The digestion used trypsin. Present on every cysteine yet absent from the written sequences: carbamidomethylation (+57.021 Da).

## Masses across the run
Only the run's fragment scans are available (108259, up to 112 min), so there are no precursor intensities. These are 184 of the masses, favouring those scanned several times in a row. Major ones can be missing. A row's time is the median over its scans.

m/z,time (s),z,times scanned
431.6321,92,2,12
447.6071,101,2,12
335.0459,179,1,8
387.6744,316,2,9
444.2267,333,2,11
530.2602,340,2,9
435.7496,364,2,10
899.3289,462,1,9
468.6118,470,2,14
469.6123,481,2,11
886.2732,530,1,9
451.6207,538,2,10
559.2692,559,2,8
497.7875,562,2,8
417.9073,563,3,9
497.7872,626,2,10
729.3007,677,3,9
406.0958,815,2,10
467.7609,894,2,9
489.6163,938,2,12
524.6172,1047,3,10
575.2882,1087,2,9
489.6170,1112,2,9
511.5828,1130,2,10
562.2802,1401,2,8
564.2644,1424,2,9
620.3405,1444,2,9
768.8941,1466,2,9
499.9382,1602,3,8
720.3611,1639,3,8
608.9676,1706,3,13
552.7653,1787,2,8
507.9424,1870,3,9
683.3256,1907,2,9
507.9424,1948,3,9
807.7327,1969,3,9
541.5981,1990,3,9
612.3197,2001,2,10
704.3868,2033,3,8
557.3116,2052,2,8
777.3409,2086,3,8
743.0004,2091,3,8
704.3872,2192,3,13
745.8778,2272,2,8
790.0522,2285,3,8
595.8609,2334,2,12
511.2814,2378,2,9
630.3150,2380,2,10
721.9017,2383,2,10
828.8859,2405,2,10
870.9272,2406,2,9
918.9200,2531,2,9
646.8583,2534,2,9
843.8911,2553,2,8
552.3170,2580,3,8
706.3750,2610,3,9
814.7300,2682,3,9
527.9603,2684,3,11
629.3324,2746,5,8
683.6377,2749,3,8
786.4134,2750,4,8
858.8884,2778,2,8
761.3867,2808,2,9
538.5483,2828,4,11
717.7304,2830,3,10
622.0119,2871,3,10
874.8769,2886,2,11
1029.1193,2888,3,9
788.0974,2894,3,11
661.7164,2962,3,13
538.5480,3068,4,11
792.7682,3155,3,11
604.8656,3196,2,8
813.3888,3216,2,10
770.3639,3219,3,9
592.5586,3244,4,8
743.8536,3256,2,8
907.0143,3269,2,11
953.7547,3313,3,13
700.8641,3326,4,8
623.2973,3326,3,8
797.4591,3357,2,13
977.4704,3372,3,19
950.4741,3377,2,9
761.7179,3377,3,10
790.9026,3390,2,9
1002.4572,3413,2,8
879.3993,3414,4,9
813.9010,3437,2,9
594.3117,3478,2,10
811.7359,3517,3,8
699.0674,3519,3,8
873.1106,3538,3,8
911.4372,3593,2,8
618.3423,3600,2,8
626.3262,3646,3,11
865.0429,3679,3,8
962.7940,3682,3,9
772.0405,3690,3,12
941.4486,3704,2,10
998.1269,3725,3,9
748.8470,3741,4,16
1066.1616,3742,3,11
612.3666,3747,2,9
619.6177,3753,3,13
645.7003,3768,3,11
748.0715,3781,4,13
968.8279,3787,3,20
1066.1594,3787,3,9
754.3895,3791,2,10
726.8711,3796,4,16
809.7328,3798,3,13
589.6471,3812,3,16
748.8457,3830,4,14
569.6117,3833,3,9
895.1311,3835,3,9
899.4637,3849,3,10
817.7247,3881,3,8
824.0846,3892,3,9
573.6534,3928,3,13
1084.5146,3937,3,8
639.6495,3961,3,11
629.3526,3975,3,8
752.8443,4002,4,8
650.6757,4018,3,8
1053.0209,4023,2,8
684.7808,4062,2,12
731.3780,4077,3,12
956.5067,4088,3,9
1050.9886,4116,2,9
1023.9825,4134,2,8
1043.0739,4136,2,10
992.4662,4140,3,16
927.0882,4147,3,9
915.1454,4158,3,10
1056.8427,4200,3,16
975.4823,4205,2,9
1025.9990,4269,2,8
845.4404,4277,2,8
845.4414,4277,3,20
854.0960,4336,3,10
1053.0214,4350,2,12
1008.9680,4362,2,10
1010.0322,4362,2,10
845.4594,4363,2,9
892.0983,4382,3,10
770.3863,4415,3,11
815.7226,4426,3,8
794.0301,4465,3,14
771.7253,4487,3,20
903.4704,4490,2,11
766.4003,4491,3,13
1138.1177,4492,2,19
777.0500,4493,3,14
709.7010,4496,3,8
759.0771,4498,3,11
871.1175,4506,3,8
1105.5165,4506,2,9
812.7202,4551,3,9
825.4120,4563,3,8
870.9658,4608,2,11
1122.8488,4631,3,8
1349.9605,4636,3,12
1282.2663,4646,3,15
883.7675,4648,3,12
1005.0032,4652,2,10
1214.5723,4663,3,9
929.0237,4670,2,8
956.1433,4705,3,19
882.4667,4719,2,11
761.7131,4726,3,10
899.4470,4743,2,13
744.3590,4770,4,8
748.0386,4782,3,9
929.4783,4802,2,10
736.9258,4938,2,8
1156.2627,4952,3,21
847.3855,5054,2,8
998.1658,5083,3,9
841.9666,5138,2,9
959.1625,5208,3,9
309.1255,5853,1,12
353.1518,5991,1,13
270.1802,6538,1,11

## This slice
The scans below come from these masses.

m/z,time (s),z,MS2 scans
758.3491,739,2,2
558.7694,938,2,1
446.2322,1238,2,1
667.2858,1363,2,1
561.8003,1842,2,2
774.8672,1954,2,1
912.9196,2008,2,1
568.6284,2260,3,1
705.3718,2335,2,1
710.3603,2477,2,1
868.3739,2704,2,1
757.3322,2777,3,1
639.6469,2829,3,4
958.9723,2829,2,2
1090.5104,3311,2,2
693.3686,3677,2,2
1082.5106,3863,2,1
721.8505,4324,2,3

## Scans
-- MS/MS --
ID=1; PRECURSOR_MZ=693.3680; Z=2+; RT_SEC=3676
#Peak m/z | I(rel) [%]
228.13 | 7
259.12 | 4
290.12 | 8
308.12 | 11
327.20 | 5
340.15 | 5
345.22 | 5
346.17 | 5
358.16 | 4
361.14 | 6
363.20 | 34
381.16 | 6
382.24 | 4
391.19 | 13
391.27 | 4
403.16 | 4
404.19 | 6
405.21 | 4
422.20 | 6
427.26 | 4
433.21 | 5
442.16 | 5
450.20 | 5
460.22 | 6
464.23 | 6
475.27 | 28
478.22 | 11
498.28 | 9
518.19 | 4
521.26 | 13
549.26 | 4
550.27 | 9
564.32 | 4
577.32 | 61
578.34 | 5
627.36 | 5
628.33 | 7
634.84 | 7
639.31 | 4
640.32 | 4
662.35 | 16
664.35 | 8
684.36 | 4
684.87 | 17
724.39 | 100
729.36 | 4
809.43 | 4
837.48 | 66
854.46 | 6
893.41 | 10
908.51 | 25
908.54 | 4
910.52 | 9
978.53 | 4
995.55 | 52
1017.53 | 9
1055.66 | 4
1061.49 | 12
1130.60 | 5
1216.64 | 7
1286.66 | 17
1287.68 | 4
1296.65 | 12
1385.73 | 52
Ion assignments: {"577.32": "y5", "724.39": "y6 +F", "837.48": "y7 +L", "908.51": "y8 +A", "995.55": "y9 +S", "498.28": "y9^2", "1286.66": "y12 +AGY", "228.13": "b3 +VAG", "391.19": "b4 +Y", "478.22": "b5 +S", "549.26": "b6 +A", "662.35": "b7 +L", "978.53": "y9-17", "634.84": "y12-18^2", "460.22": "b5-18", "363.20": "a4", "684.36": "prec-18^2", "684.87": "prec-17^2", "1385.73": "prec"}
Candidates:
1. VAGYSALFTTLSR, probability 0.99

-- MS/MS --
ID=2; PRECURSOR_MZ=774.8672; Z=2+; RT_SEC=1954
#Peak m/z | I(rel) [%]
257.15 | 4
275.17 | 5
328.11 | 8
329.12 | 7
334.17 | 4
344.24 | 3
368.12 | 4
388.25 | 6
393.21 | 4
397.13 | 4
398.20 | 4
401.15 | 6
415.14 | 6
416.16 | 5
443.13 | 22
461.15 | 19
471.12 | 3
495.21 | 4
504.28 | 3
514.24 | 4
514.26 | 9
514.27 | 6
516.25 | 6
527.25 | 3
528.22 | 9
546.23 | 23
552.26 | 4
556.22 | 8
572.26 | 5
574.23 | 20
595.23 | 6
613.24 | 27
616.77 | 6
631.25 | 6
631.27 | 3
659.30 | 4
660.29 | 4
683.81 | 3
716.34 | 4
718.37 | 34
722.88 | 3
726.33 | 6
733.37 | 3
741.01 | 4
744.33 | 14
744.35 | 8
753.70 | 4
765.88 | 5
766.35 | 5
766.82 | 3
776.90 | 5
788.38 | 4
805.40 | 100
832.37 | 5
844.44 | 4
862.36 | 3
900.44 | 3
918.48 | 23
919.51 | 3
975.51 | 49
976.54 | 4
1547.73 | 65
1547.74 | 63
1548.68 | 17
Ion assignments: none made
Candidates: unassigned

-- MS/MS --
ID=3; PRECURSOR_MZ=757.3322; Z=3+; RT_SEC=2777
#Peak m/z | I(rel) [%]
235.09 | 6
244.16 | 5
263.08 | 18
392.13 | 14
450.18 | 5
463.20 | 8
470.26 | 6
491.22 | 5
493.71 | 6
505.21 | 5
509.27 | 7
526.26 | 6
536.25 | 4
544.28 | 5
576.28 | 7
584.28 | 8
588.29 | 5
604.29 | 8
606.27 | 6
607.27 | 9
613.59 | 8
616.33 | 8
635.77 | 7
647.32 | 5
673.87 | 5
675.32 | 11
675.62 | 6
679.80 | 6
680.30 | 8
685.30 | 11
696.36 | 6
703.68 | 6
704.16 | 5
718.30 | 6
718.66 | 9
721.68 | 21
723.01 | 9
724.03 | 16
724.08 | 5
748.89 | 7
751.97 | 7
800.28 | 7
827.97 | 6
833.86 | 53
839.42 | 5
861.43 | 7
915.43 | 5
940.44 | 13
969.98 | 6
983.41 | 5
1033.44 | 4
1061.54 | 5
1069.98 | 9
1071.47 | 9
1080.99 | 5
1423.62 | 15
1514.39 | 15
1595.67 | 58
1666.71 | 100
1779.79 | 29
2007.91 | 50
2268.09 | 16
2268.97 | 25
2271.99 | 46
Ion assignments: {"450.18": "y3 +DCR", "606.27": "y5 +GV", "1423.62": "y12", "1595.67": "y14 +GD", "1666.71": "y15 +A", "833.86": "y15^2", "1779.79": "y16 +L", "2007.91": "y18 +EV", "1069.98": "y19^2 +M", "392.13": "b3 +MME", "604.29": "b5 +VL", "675.32": "b6 +A", "1033.44": "b10", "647.32": "a6"}
Candidates:
1. MMEVLAGDADLKCETGVDCR, probability 0.99

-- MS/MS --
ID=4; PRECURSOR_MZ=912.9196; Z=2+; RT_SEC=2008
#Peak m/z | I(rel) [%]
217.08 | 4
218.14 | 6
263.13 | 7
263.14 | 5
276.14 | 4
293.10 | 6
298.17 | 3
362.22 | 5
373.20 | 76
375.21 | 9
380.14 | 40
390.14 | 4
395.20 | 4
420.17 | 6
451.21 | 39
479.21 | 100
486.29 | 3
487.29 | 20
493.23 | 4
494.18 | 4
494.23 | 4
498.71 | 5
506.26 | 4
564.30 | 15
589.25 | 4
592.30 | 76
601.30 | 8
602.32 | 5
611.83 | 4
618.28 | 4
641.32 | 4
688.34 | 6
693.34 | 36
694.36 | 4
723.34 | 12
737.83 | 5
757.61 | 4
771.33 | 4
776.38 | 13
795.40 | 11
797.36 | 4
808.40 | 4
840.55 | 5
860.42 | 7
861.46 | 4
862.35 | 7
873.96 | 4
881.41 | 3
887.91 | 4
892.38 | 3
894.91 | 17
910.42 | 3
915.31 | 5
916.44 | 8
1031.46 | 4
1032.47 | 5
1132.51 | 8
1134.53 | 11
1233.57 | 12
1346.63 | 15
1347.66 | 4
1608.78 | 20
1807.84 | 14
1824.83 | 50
Ion assignments: {"373.20": "y3 +PEK", "486.29": "y4 +L", "688.34": "y6 +SD", "916.44": "y8 +NN", "1031.46": "y9 +D", "1132.51": "y10 +T", "1233.57": "y11 +T", "1346.63": "y12 +I", "723.34": "y13^2 +V", "1608.78": "y14 +Y", "217.08": "b2 +SE", "380.14": "b3 +Y", "479.21": "b4 +V", "592.30": "b5 +I", "693.34": "b6 +T", "860.42": "y15-18^2", "776.38": "b7-18", "564.30": "a5", "1824.83": "prec"}
Candidates:
1. SEYVITTDNNSDLPEK, probability 0.99

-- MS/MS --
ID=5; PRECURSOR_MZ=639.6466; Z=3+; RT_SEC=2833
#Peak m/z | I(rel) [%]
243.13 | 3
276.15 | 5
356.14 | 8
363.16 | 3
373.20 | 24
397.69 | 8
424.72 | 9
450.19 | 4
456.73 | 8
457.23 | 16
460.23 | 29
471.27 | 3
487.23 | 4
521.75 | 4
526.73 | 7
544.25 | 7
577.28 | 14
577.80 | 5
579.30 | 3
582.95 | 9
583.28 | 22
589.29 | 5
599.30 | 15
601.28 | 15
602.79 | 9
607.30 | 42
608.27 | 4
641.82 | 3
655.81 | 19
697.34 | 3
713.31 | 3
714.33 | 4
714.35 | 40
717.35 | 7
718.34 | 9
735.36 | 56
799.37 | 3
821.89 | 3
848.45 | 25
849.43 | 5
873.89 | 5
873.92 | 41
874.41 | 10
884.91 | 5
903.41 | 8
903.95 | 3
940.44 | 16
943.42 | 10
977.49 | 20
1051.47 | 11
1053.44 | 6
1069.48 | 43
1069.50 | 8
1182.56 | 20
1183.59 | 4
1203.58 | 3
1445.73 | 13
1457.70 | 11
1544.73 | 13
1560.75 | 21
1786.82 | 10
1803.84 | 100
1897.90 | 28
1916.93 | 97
Ion assignments: {"276.15": "y2 +EK", "373.20": "y3 +P", "460.23": "y4 +S", "607.30": "y5 +F", "735.36": "y6 +Q", "848.45": "y7 +L", "424.72": "y7^2", "977.49": "y8 +E", "1203.58": "y10 +PE", "1445.73": "y12 +KN", "1560.75": "y13 +D", "873.92": "y14^2 +W", "582.95": "y14^3", "1803.84": "y15 +G", "714.35": "b6", "940.44": "b8 +PE", "1069.50": "b9 +E", "1182.56": "b10 +L", "655.81": "b11^2 +Q", "1457.70": "b12 +F", "1544.73": "b13 +S", "589.29": "y5-18", "717.35": "y6-18", "718.34": "y6-17", "1786.82": "y15-17", "583.28": "b5-17", "697.34": "b6-17", "397.69": "b7-17^2", "1051.47": "b9-18", "526.73": "b9-17^2", "1916.93": "prec", "487.23": "internal GWDK", "544.25": "internal WDKN"}
Candidates:
1. IGWDKNPEELQFSPEK, probability 0.99

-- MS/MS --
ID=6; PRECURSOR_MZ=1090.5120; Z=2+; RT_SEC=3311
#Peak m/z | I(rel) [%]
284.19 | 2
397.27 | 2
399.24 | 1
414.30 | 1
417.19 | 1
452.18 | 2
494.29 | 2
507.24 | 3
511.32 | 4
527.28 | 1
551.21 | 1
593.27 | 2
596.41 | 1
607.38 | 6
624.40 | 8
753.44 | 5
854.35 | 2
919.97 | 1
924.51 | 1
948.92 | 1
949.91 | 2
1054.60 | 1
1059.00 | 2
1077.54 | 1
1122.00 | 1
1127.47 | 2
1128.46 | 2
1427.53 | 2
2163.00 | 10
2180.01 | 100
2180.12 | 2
Ion assignments: {"593.27": "y5", "854.35": "y7 +M(+15.99)N", "1127.47": "y9 +LC", "948.92": "y16^2", "284.19": "b3 +GII", "397.27": "b4 +I", "511.32": "b5 +N", "624.40": "b6 +L", "753.44": "b7 +E", "924.51": "b9 +NG", "417.19": "y3-18", "494.29": "b5-17", "607.38": "b6-17", "596.41": "a6", "2180.01": "prec"}
Candidates:
1. GIIINLENGELCM(+15.99)NSAQCK, probability 0.99

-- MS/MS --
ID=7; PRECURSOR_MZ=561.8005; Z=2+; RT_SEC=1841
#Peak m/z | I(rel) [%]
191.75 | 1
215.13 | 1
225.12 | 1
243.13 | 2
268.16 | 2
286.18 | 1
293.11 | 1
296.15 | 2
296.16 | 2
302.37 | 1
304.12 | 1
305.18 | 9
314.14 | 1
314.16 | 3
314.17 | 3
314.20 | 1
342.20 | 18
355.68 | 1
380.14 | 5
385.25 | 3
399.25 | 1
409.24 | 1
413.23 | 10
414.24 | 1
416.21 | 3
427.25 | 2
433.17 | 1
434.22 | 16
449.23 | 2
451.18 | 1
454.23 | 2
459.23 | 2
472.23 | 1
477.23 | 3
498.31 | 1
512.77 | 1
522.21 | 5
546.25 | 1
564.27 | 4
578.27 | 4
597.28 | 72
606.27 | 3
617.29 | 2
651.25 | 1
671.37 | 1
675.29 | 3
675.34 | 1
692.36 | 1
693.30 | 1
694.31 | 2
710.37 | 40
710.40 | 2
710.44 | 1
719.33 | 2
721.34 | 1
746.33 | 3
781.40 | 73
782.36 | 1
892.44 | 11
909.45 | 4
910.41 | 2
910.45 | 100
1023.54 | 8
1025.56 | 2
Ion assignments: {"305.18": "y3 +SAK", "434.22": "y4 +E", "597.28": "y5 +Y", "710.37": "y6 +I", "355.68": "y6^2", "781.40": "y7 +A", "910.45": "y8 +E", "1023.54": "y9 +L", "342.20": "b3 +VLE", "413.23": "b4 +A", "416.21": "y4-18", "692.36": "y6-18", "892.44": "y8-18", "671.37": "b6-18", "225.12": "internal LE-18", "243.13": "internal LE", "293.11": "internal YE", "296.16": "internal LEA-18", "314.17": "internal LEA", "380.14": "internal YES", "427.25": "internal LEAI", "477.23": "internal EAIY"}
Candidates:
1. VLEAIYESAK, probability 0.99

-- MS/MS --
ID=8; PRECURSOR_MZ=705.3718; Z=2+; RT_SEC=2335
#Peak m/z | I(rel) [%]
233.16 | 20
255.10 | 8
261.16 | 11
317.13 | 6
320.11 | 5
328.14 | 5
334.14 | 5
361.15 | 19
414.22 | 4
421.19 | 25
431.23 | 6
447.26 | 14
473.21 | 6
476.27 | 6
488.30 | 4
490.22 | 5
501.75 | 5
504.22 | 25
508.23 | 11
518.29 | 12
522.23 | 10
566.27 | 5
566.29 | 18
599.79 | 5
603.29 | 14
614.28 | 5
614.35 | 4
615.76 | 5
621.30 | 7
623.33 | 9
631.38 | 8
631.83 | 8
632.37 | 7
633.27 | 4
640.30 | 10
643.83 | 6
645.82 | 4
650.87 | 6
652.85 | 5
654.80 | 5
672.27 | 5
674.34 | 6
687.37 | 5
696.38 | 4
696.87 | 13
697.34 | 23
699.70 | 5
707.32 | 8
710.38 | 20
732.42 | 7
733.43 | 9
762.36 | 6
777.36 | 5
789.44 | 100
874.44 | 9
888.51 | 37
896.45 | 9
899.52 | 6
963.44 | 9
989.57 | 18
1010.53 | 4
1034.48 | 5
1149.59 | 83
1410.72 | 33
Ion assignments: {"447.26": "y4", "518.29": "y5 +A", "631.38": "y6 +L", "732.42": "y7 +T", "789.44": "y8 +G", "888.51": "y9 +V", "989.57": "y10 +T", "1149.59": "y11 +C", "631.83": "y12^2 +I", "261.16": "b2 +FI", "421.19": "b3 +C", "522.23": "b4 +T", "621.30": "b5 +V", "614.35": "y6-17", "566.29": "y11-18^2", "623.33": "y12-17^2", "504.22": "b4-18", "603.29": "b5-18", "874.44": "b8-18", "696.38": "prec-18^2", "696.87": "prec-17^2"}
Candidates:
1. FICTVGTLAQTAK, probability 0.99

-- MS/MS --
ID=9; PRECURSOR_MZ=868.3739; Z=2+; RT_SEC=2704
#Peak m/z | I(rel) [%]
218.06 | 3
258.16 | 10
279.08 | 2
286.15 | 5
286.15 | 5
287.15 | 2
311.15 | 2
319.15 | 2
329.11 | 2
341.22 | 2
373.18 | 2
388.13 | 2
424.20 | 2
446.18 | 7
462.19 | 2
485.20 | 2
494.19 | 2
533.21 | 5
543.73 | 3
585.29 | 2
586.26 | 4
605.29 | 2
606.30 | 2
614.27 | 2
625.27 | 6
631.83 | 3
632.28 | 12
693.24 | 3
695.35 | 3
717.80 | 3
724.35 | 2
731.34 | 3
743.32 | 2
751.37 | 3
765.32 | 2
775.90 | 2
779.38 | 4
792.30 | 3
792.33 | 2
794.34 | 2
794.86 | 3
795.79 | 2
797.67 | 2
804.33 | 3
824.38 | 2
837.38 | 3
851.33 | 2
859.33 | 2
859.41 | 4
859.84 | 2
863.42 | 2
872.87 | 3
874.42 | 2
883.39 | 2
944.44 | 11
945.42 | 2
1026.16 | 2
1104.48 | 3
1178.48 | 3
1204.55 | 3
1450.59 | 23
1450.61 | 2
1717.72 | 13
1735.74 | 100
Ion assignments: {"625.27": "y5", "724.35": "y6 +V", "944.44": "y8 +GY", "1104.48": "y9 +C", "1450.59": "y12 +CSV", "286.15": "b2 +WV", "446.18": "b3 +C", "533.21": "b4 +S", "632.28": "b5 +V", "792.30": "b6 +C", "543.73": "y9-18^2", "614.27": "b5-18", "258.16": "a2", "1735.74": "prec"}
Candidates:
1. WVCSVCGYVYEGEK, probability 0.99

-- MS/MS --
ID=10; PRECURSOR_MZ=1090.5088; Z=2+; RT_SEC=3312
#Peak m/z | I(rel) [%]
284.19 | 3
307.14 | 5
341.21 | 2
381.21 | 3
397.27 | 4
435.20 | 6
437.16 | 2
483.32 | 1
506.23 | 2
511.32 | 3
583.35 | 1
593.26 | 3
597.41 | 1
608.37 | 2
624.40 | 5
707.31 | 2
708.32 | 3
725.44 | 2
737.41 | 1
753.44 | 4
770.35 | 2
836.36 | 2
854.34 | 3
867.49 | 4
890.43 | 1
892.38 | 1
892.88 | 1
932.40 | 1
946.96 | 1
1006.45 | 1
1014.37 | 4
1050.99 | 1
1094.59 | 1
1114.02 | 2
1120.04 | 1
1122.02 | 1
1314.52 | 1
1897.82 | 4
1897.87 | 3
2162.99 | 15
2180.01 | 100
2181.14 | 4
The same precursor as scan 6 and at about the same time. Recurring here: that scan's b3, b4, b5, b6, b7, y5 and y7.
Ion assignments: {"307.14": "y2 +CK", "435.20": "y3 +Q", "506.23": "y4 +A", "593.26": "y5 +S", "707.31": "y6 +N", "854.34": "y7 +M(+15.99)", "1014.37": "y8 +C", "892.38": "y15^2", "284.19": "b3 +GII", "397.27": "b4 +I", "511.32": "b5 +N", "624.40": "b6 +L", "753.44": "b7 +E", "867.49": "b8 +N", "483.32": "a5", "725.44": "a7", "341.21": "internal IIN", "892.88": "y15^2 13C"}
Candidates:
1. GIIINLENGELCM(+15.99)NSAQCK, probability 0.99

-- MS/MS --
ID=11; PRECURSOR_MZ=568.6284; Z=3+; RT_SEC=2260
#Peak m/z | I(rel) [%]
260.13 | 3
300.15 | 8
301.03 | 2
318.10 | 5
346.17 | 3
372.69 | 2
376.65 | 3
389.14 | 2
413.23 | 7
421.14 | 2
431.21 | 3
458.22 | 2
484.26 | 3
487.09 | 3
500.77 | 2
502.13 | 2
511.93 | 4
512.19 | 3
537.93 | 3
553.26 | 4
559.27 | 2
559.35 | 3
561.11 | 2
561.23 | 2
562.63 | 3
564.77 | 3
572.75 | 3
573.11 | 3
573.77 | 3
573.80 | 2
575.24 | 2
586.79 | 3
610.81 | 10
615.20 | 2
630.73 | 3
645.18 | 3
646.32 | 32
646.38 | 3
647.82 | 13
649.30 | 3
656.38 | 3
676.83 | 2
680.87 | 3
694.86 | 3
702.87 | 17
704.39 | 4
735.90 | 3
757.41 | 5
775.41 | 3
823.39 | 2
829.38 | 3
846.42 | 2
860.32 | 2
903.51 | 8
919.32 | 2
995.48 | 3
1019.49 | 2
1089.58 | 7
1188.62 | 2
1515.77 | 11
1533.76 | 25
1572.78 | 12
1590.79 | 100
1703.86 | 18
Ion assignments: {"559.35": "y5", "646.38": "y6 +S", "775.41": "y7 +E", "903.51": "y8 +K", "1089.58": "y10 +AD", "610.81": "y11^2 +M", "646.32": "y12^2 +A", "702.87": "y13^2 +L", "1533.76": "y14 +E", "511.93": "y14^3", "1590.79": "y15 +G", "300.15": "b3 +LGE", "413.23": "b4 +L", "757.41": "y7-18", "500.77": "y9-18^2", "1515.77": "y14-18", "1572.78": "y15-18", "564.77": "b11-17^2", "562.63": "prec-18^3", "389.14": "internal AMAD"}
Candidates:
1. LGELAMADKESIVAEK, probability 0.99

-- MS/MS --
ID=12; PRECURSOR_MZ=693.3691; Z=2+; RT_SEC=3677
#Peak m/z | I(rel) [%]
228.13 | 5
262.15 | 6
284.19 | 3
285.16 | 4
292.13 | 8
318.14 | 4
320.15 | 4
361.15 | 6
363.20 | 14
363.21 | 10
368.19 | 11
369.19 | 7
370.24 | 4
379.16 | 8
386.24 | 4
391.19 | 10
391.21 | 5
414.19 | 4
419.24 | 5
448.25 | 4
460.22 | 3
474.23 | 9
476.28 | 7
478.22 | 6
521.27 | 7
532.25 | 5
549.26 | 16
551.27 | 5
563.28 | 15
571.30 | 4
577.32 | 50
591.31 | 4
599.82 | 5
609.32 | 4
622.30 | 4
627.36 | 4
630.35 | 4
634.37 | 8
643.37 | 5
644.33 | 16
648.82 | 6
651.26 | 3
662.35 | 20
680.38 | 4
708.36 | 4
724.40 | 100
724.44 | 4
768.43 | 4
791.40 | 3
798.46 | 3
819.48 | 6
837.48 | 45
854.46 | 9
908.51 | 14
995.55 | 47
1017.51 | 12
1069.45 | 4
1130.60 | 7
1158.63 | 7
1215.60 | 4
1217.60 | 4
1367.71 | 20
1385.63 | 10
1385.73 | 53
The same precursor as scan 1 and at about the same time. Shared peaks include that scan's b5, b6, b7, y5, y6, y7, y8 and y9.
Ion assignments: {"262.15": "y2 +SR", "476.28": "y4 +TL", "577.32": "y5 +T", "724.40": "y6 +F", "837.48": "y7 +L", "419.24": "y7^2", "908.51": "y8 +A", "995.55": "y9 +S", "1158.63": "y10 +Y", "228.13": "b3 +VAG", "391.19": "b4 +Y", "478.22": "b5 +S", "549.26": "b6 +A", "662.35": "b7 +L", "819.48": "y7-18", "571.30": "y10-17^2", "599.82": "y11-17^2", "460.22": "b5-18", "644.33": "b7-18", "791.40": "b8-18", "363.20": "a4", "521.27": "a6", "1385.73": "prec", "292.13": "internal AGY", "379.16": "internal AGYS"}
Candidates:
1. VAGYSALFTTLSR, probability 0.98

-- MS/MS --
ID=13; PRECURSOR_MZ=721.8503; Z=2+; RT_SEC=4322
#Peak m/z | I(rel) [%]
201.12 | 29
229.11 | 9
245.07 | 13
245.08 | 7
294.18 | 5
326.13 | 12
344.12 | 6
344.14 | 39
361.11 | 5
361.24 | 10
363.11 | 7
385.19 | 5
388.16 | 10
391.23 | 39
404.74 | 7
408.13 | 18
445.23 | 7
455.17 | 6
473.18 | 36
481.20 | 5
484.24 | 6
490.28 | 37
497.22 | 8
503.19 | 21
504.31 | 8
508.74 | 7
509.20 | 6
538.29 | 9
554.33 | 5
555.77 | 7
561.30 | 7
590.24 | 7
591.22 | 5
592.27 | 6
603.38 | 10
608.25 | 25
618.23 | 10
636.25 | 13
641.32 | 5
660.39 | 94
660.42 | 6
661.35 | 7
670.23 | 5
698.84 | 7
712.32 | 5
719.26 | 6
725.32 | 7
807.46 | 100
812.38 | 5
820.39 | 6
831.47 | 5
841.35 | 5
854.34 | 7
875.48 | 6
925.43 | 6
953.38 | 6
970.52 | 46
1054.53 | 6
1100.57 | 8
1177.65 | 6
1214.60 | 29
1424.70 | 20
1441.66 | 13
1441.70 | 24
Ion assignments: {"361.24": "y3 +TLK", "490.28": "y4 +E", "603.38": "y5 +L", "660.39": "y6 +G", "807.46": "y7 +F", "970.52": "y8 +Y", "1214.60": "y10 +DE", "344.14": "b3 +DID", "473.18": "b4 +E", "636.25": "b5 +Y", "326.13": "b3-18", "455.17": "b4-18", "618.23": "b5-18", "201.12": "a2", "608.25": "a5", "245.08": "internal DE"}
Candidates:
1. DIDEYFGLETLK, probability 0.99

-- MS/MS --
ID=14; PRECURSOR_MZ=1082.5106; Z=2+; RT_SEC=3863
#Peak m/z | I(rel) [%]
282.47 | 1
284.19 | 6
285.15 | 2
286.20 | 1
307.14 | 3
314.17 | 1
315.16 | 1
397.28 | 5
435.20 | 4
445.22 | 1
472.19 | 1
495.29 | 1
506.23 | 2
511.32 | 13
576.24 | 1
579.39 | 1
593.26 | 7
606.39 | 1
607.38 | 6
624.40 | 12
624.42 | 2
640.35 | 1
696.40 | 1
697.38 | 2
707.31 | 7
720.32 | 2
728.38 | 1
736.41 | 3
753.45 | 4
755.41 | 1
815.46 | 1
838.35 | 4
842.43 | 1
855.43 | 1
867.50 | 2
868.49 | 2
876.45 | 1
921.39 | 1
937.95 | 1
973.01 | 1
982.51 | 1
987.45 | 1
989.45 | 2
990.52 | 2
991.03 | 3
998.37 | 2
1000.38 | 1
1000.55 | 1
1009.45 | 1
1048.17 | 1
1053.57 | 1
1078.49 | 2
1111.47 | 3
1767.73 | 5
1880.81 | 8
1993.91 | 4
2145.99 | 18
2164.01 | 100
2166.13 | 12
Relative to scan 10, the neutral mass is about 16.00 Da lighter. The peaks in common include scan 10's b6, b7, b8, y2, y3, y4, y5 and y6. Shifted by that mass: scan 10's y7 to 838.35, y8 to 998.37.
Ion assignments: {"307.14": "y2 +CK", "435.20": "y3 +Q", "506.23": "y4 +A", "593.26": "y5 +S", "707.31": "y6 +N", "838.35": "y7 +M", "998.37": "y8 +C", "1111.47": "y9 +L", "1767.73": "y15", "1880.81": "y16 +I", "1993.91": "y17 +I", "284.19": "b3 +GII", "397.28": "b4 +I", "511.32": "b5 +N", "624.40": "b6 +L", "753.45": "b7 +E", "867.50": "b8 +N", "1053.57": "b10 +GE", "576.24": "y5-17", "606.39": "b6-18", "607.38": "b6-17", "736.41": "b7-17", "2164.01": "prec"}
Candidates:
1. GIIINLENGELCMNSAQCK, probability 0.99

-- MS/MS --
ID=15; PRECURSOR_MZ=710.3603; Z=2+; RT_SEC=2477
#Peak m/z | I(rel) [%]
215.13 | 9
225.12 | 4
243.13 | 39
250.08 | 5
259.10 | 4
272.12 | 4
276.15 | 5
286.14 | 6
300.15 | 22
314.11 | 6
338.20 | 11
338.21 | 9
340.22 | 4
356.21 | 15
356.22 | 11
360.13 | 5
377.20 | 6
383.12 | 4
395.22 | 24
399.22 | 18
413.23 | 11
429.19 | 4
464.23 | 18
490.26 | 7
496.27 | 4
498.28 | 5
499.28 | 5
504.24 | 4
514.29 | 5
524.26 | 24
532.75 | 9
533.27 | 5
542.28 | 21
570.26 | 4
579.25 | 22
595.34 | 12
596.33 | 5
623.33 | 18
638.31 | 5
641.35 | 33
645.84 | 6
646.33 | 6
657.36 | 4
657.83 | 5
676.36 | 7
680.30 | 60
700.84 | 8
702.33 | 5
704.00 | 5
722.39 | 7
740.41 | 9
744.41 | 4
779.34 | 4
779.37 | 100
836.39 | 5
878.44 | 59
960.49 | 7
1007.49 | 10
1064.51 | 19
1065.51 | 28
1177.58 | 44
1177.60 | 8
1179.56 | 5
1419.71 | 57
Ion assignments: {"276.15": "y2 +EK", "377.20": "y3 +T", "464.23": "y4 +S", "579.25": "y5 +D", "680.30": "y6 +T", "779.37": "y7 +V", "878.44": "y8 +V", "1007.49": "y9 +E", "504.24": "y9^2", "1064.51": "y10 +G", "532.75": "y10^2", "1177.60": "y11 +L", "645.84": "y12^2 +L", "243.13": "b2 +EL", "356.22": "b3 +L", "413.23": "b4 +G", "542.28": "b5 +E", "641.35": "b6 +V", "740.41": "b7 +V", "225.12": "b2-18", "338.21": "b3-18", "395.22": "b4-18", "524.26": "b5-18", "623.33": "b6-18", "722.39": "b7-18", "215.13": "a2", "1419.71": "prec", "286.14": "internal GEV", "300.15": "internal LGE", "399.22": "internal LGEV"}
Candidates:
1. ELLGEVVTDSTEK, probability 0.99

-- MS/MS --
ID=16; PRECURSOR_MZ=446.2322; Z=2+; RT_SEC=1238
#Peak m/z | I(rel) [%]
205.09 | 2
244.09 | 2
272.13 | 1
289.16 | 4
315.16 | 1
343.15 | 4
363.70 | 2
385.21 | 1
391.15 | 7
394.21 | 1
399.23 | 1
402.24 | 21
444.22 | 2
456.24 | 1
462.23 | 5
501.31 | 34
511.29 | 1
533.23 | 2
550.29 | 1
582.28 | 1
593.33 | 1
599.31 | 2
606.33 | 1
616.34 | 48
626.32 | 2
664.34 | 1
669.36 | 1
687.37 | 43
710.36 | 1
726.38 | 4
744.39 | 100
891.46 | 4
Ion assignments: {"289.16": "y2 +NR", "402.24": "y3 +I", "501.31": "y4 +V", "616.34": "y5 +D", "687.37": "y6 +A", "744.39": "y7 +G", "205.09": "b2 +FG", "391.15": "b4 +AD", "272.13": "y2-17", "385.21": "y3-17", "599.31": "y5-17", "669.36": "y6-18", "726.38": "y7-18", "363.70": "y7-18^2", "891.46": "prec", "244.09": "internal GAD", "343.15": "internal GADV"}
Candidates:
1. FGADVINR, probability 0.99

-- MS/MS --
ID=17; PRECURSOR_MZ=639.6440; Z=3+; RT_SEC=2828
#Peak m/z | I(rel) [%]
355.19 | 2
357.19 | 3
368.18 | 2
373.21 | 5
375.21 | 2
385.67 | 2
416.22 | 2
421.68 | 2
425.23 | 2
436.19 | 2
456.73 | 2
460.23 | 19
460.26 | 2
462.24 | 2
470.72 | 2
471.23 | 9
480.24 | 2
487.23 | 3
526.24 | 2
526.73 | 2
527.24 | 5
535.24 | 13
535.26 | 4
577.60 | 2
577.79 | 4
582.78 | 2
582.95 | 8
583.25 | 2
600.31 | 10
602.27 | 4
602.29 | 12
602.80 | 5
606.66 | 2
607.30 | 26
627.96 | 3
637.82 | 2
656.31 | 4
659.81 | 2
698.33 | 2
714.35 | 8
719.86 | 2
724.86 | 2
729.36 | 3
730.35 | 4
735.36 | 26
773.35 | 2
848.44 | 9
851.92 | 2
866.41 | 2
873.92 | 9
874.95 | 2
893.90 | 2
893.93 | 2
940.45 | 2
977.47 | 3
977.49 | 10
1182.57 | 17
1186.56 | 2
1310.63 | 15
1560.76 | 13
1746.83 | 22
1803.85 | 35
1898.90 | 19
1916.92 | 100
Same precursor as scan 5 and at about the same time. Recurring here: scan 5's y5, y6, y7, y8, y13, y14^2, y14^3 and y15.
Ion assignments: {"373.21": "y3 +PEK", "460.23": "y4 +S", "607.30": "y5 +F", "735.36": "y6 +Q", "368.18": "y6^2", "848.44": "y7 +L", "977.49": "y8 +E", "602.29": "y10^2 +PE", "1560.76": "y13 +DKN", "1746.83": "y14 +W", "873.92": "y14^2", "582.95": "y14^3", "1803.85": "y15 +G", "357.19": "b3 +IGW", "600.31": "b5 +DK", "714.35": "b6 +N", "940.45": "b8 +PE", "470.72": "b8^2", "535.24": "b9^2 +E", "1182.57": "b10 +L", "1310.63": "b11 +Q", "729.36": "b12^2 +F", "355.19": "y3-18", "416.22": "y7-17^2", "480.24": "y8-18^2", "1186.56": "y10-17", "893.90": "y15-17^2", "526.24": "b9-18^2", "526.73": "b9-17^2", "582.78": "b10-18^2", "1916.92": "prec", "487.23": "internal GWDK"}
Candidates:
1. IGWDKNPEELQFSPEK, probability 0.99

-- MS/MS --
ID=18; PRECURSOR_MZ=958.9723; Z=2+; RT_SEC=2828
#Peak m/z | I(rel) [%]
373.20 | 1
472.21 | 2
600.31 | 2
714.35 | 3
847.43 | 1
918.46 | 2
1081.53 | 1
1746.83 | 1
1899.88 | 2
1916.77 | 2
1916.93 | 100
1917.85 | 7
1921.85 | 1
Same neutral mass as scan 17, in a different charge state and at about the same time. Shared peaks include that scan's b5, b6, y3 and y14.
Ion assignments: {"373.20": "y3 +PEK", "1746.83": "y14", "472.21": "b4", "600.31": "b5 +K", "714.35": "b6 +N", "1916.93": "prec"}
Candidates:
1. IGWDKNPEELQFSPEK, probability 0.90

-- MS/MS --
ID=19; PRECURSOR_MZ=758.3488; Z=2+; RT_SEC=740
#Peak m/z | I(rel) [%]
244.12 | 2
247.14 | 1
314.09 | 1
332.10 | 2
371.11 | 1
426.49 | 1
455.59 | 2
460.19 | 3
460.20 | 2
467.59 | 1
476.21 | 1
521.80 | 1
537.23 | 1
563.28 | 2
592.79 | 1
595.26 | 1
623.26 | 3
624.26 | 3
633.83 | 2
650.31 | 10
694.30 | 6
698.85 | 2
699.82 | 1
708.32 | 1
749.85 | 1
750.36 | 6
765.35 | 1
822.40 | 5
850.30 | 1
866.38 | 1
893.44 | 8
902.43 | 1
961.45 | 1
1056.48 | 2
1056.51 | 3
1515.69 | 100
Ion assignments: {"537.23": "y4", "650.31": "y5 +I", "822.40": "y7 +AT", "893.44": "y8 +A", "1056.51": "y9 +Y", "592.79": "y10^2 +K", "332.10": "b3 +TDD", "460.20": "b4 +K", "623.26": "b5 +Y", "694.30": "b6 +A", "765.35": "b7 +A", "866.38": "b8 +T", "314.09": "b3-18", "961.45": "b9-18", "749.85": "prec-17^2", "1515.69": "prec", "476.21": "internal TITC"}
Candidates:
1. TDDKYAATITCEK, probability 0.99

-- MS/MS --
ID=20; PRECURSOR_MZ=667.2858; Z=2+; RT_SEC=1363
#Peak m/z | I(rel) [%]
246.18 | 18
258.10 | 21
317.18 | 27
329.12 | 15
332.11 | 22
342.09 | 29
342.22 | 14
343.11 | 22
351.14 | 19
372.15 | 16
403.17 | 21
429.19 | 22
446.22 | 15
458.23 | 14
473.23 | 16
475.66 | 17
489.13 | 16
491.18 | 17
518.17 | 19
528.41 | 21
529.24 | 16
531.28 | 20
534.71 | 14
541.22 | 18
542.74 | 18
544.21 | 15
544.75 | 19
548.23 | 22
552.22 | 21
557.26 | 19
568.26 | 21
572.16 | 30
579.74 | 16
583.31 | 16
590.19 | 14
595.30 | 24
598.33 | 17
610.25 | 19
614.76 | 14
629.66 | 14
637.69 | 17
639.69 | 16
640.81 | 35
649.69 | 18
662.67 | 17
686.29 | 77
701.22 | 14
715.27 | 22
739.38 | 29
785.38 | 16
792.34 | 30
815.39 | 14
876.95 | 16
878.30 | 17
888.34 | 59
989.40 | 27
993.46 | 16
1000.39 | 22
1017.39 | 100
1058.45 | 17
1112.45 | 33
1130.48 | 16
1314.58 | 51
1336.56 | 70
Ion assignments: {"317.18": "y3 +INA", "446.22": "y4 +E", "557.26": "b5", "686.29": "b6 +E", "888.34": "b8 +SD", "1017.39": "b9 +E", "1130.48": "b10 +I", "429.19": "y4-17", "544.21": "y5-17", "1000.39": "b9-17", "1112.45": "b10-18", "989.40": "a9", "332.11": "internal ESD"}
Candidates:
1. LADQEESDEINA, probability 0.60

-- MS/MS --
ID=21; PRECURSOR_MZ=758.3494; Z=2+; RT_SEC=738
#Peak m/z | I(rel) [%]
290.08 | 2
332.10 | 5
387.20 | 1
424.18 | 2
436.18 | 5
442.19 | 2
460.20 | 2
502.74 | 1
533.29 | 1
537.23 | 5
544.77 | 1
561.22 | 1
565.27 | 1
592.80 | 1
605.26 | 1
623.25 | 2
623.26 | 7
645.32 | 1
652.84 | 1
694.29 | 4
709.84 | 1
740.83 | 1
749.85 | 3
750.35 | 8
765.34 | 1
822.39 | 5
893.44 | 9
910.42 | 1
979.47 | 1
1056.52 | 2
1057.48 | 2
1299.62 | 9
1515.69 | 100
The same precursor as scan 19 and at about the same time. The peaks in common include scan 19's b5, b6, b7, y4, y7, y8, y9 and y10^2.
Ion assignments: {"436.18": "y3 +CEK", "537.23": "y4 +T", "822.39": "y7 +ATI", "893.44": "y8 +A", "1056.52": "y9 +Y", "592.80": "y10^2 +K", "1299.62": "y11 +D", "332.10": "b3 +TDD", "460.20": "b4 +K", "623.26": "b5 +Y", "694.29": "b6 +A", "765.34": "b7 +A", "979.47": "b9 +TI", "442.19": "b4-18", "605.26": "b5-18", "749.85": "prec-17^2", "1515.69": "prec"}
Candidates:
1. TDDKYAATITCEK, probability 0.99

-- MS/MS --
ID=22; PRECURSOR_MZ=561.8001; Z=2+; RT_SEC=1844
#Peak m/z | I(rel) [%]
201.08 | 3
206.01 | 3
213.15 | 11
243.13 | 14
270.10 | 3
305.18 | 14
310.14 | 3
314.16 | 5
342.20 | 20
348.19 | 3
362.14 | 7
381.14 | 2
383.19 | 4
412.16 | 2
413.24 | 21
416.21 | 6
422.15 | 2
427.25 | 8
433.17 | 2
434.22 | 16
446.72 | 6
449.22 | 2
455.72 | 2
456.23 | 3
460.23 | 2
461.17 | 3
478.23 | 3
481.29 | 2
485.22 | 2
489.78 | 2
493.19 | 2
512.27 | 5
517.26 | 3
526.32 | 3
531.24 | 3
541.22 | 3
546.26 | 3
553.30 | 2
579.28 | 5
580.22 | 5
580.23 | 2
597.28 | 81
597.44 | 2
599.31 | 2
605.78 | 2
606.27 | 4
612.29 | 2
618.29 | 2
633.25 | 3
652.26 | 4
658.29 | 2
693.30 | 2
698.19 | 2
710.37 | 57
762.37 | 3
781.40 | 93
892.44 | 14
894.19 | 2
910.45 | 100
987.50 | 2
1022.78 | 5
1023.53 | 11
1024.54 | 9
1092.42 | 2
Same precursor as scan 7 and at about the same time. The peaks in common include that scan's b4, y3, y4, y5, y6, y7, y8 and y9.
Ion assignments: {"305.18": "y3 +SAK", "434.22": "y4 +E", "597.28": "y5 +Y", "710.37": "y6 +I", "781.40": "y7 +A", "910.45": "y8 +E", "455.72": "y8^2", "1023.53": "y9 +L", "512.27": "y9^2", "213.15": "b2 +VL", "342.20": "b3 +E", "413.24": "b4 +A", "526.32": "b5 +I", "416.21": "y4-18", "579.28": "y5-18", "892.44": "y8-18", "446.72": "y8-18^2", "348.19": "internal AIY", "427.25": "internal LEAI"}
Candidates:
1. VLEAIYESAK, probability 0.99

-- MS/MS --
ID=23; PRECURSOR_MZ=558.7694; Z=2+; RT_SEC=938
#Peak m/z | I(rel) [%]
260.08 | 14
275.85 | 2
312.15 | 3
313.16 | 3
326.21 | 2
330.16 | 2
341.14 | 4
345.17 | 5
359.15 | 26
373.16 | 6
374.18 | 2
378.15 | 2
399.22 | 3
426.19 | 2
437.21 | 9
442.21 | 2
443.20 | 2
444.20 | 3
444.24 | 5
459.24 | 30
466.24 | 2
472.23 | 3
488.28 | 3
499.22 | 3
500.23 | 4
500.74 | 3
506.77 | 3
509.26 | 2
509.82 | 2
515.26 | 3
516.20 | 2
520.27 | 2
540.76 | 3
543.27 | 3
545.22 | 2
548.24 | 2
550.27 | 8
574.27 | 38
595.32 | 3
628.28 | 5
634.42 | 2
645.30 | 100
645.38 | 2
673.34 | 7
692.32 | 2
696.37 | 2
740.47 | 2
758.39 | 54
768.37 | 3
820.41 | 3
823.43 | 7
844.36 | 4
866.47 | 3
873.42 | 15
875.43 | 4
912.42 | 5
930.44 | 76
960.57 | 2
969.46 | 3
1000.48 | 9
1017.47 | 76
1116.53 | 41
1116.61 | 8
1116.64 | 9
Ion assignments: {"459.24": "y3 +FHR", "574.27": "y4 +D", "645.30": "y5 +A", "758.39": "y6 +I", "873.42": "y7 +D", "437.21": "y7^2", "930.44": "y8 +G", "1017.47": "y9 +S", "359.15": "b4", "472.23": "b5 +I", "543.27": "b6 +A", "442.21": "y3-17", "628.28": "y5-17", "912.42": "y8-18", "500.23": "y9-18^2", "341.14": "b4-18", "444.24": "a5", "1116.53": "prec", "260.08": "internal SGD"}
Candidates:
1. VSGDIADFHR, probability 0.99

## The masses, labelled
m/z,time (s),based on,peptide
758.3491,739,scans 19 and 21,TDDKYAATITCEK
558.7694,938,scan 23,VSGDIADFHR
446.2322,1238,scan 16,FGADVINR
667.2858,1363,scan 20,LADQEESDEINA (uncertain)
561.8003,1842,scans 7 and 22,VLEAIYESAK
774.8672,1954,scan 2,unknown
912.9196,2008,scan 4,SEYVITTDNNSDLPEK
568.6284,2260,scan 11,LGELAMADKESIVAEK
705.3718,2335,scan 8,FICTVGTLAQTAK
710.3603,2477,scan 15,ELLGEVVTDSTEK
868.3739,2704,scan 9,WVCSVCGYVYEGEK
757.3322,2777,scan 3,MMEVLAGDADLKCETGVDCR
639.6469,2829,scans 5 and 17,IGWDKNPEELQFSPEK
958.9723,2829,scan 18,IGWDKNPEELQFSPEK
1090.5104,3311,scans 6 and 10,GIIINLENGELCM(+15.99)NSAQCK
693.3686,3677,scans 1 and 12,VAGYSALFTTLSR
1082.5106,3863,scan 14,GIIINLENGELCMNSAQCK
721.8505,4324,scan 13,DIDEYFGLETLK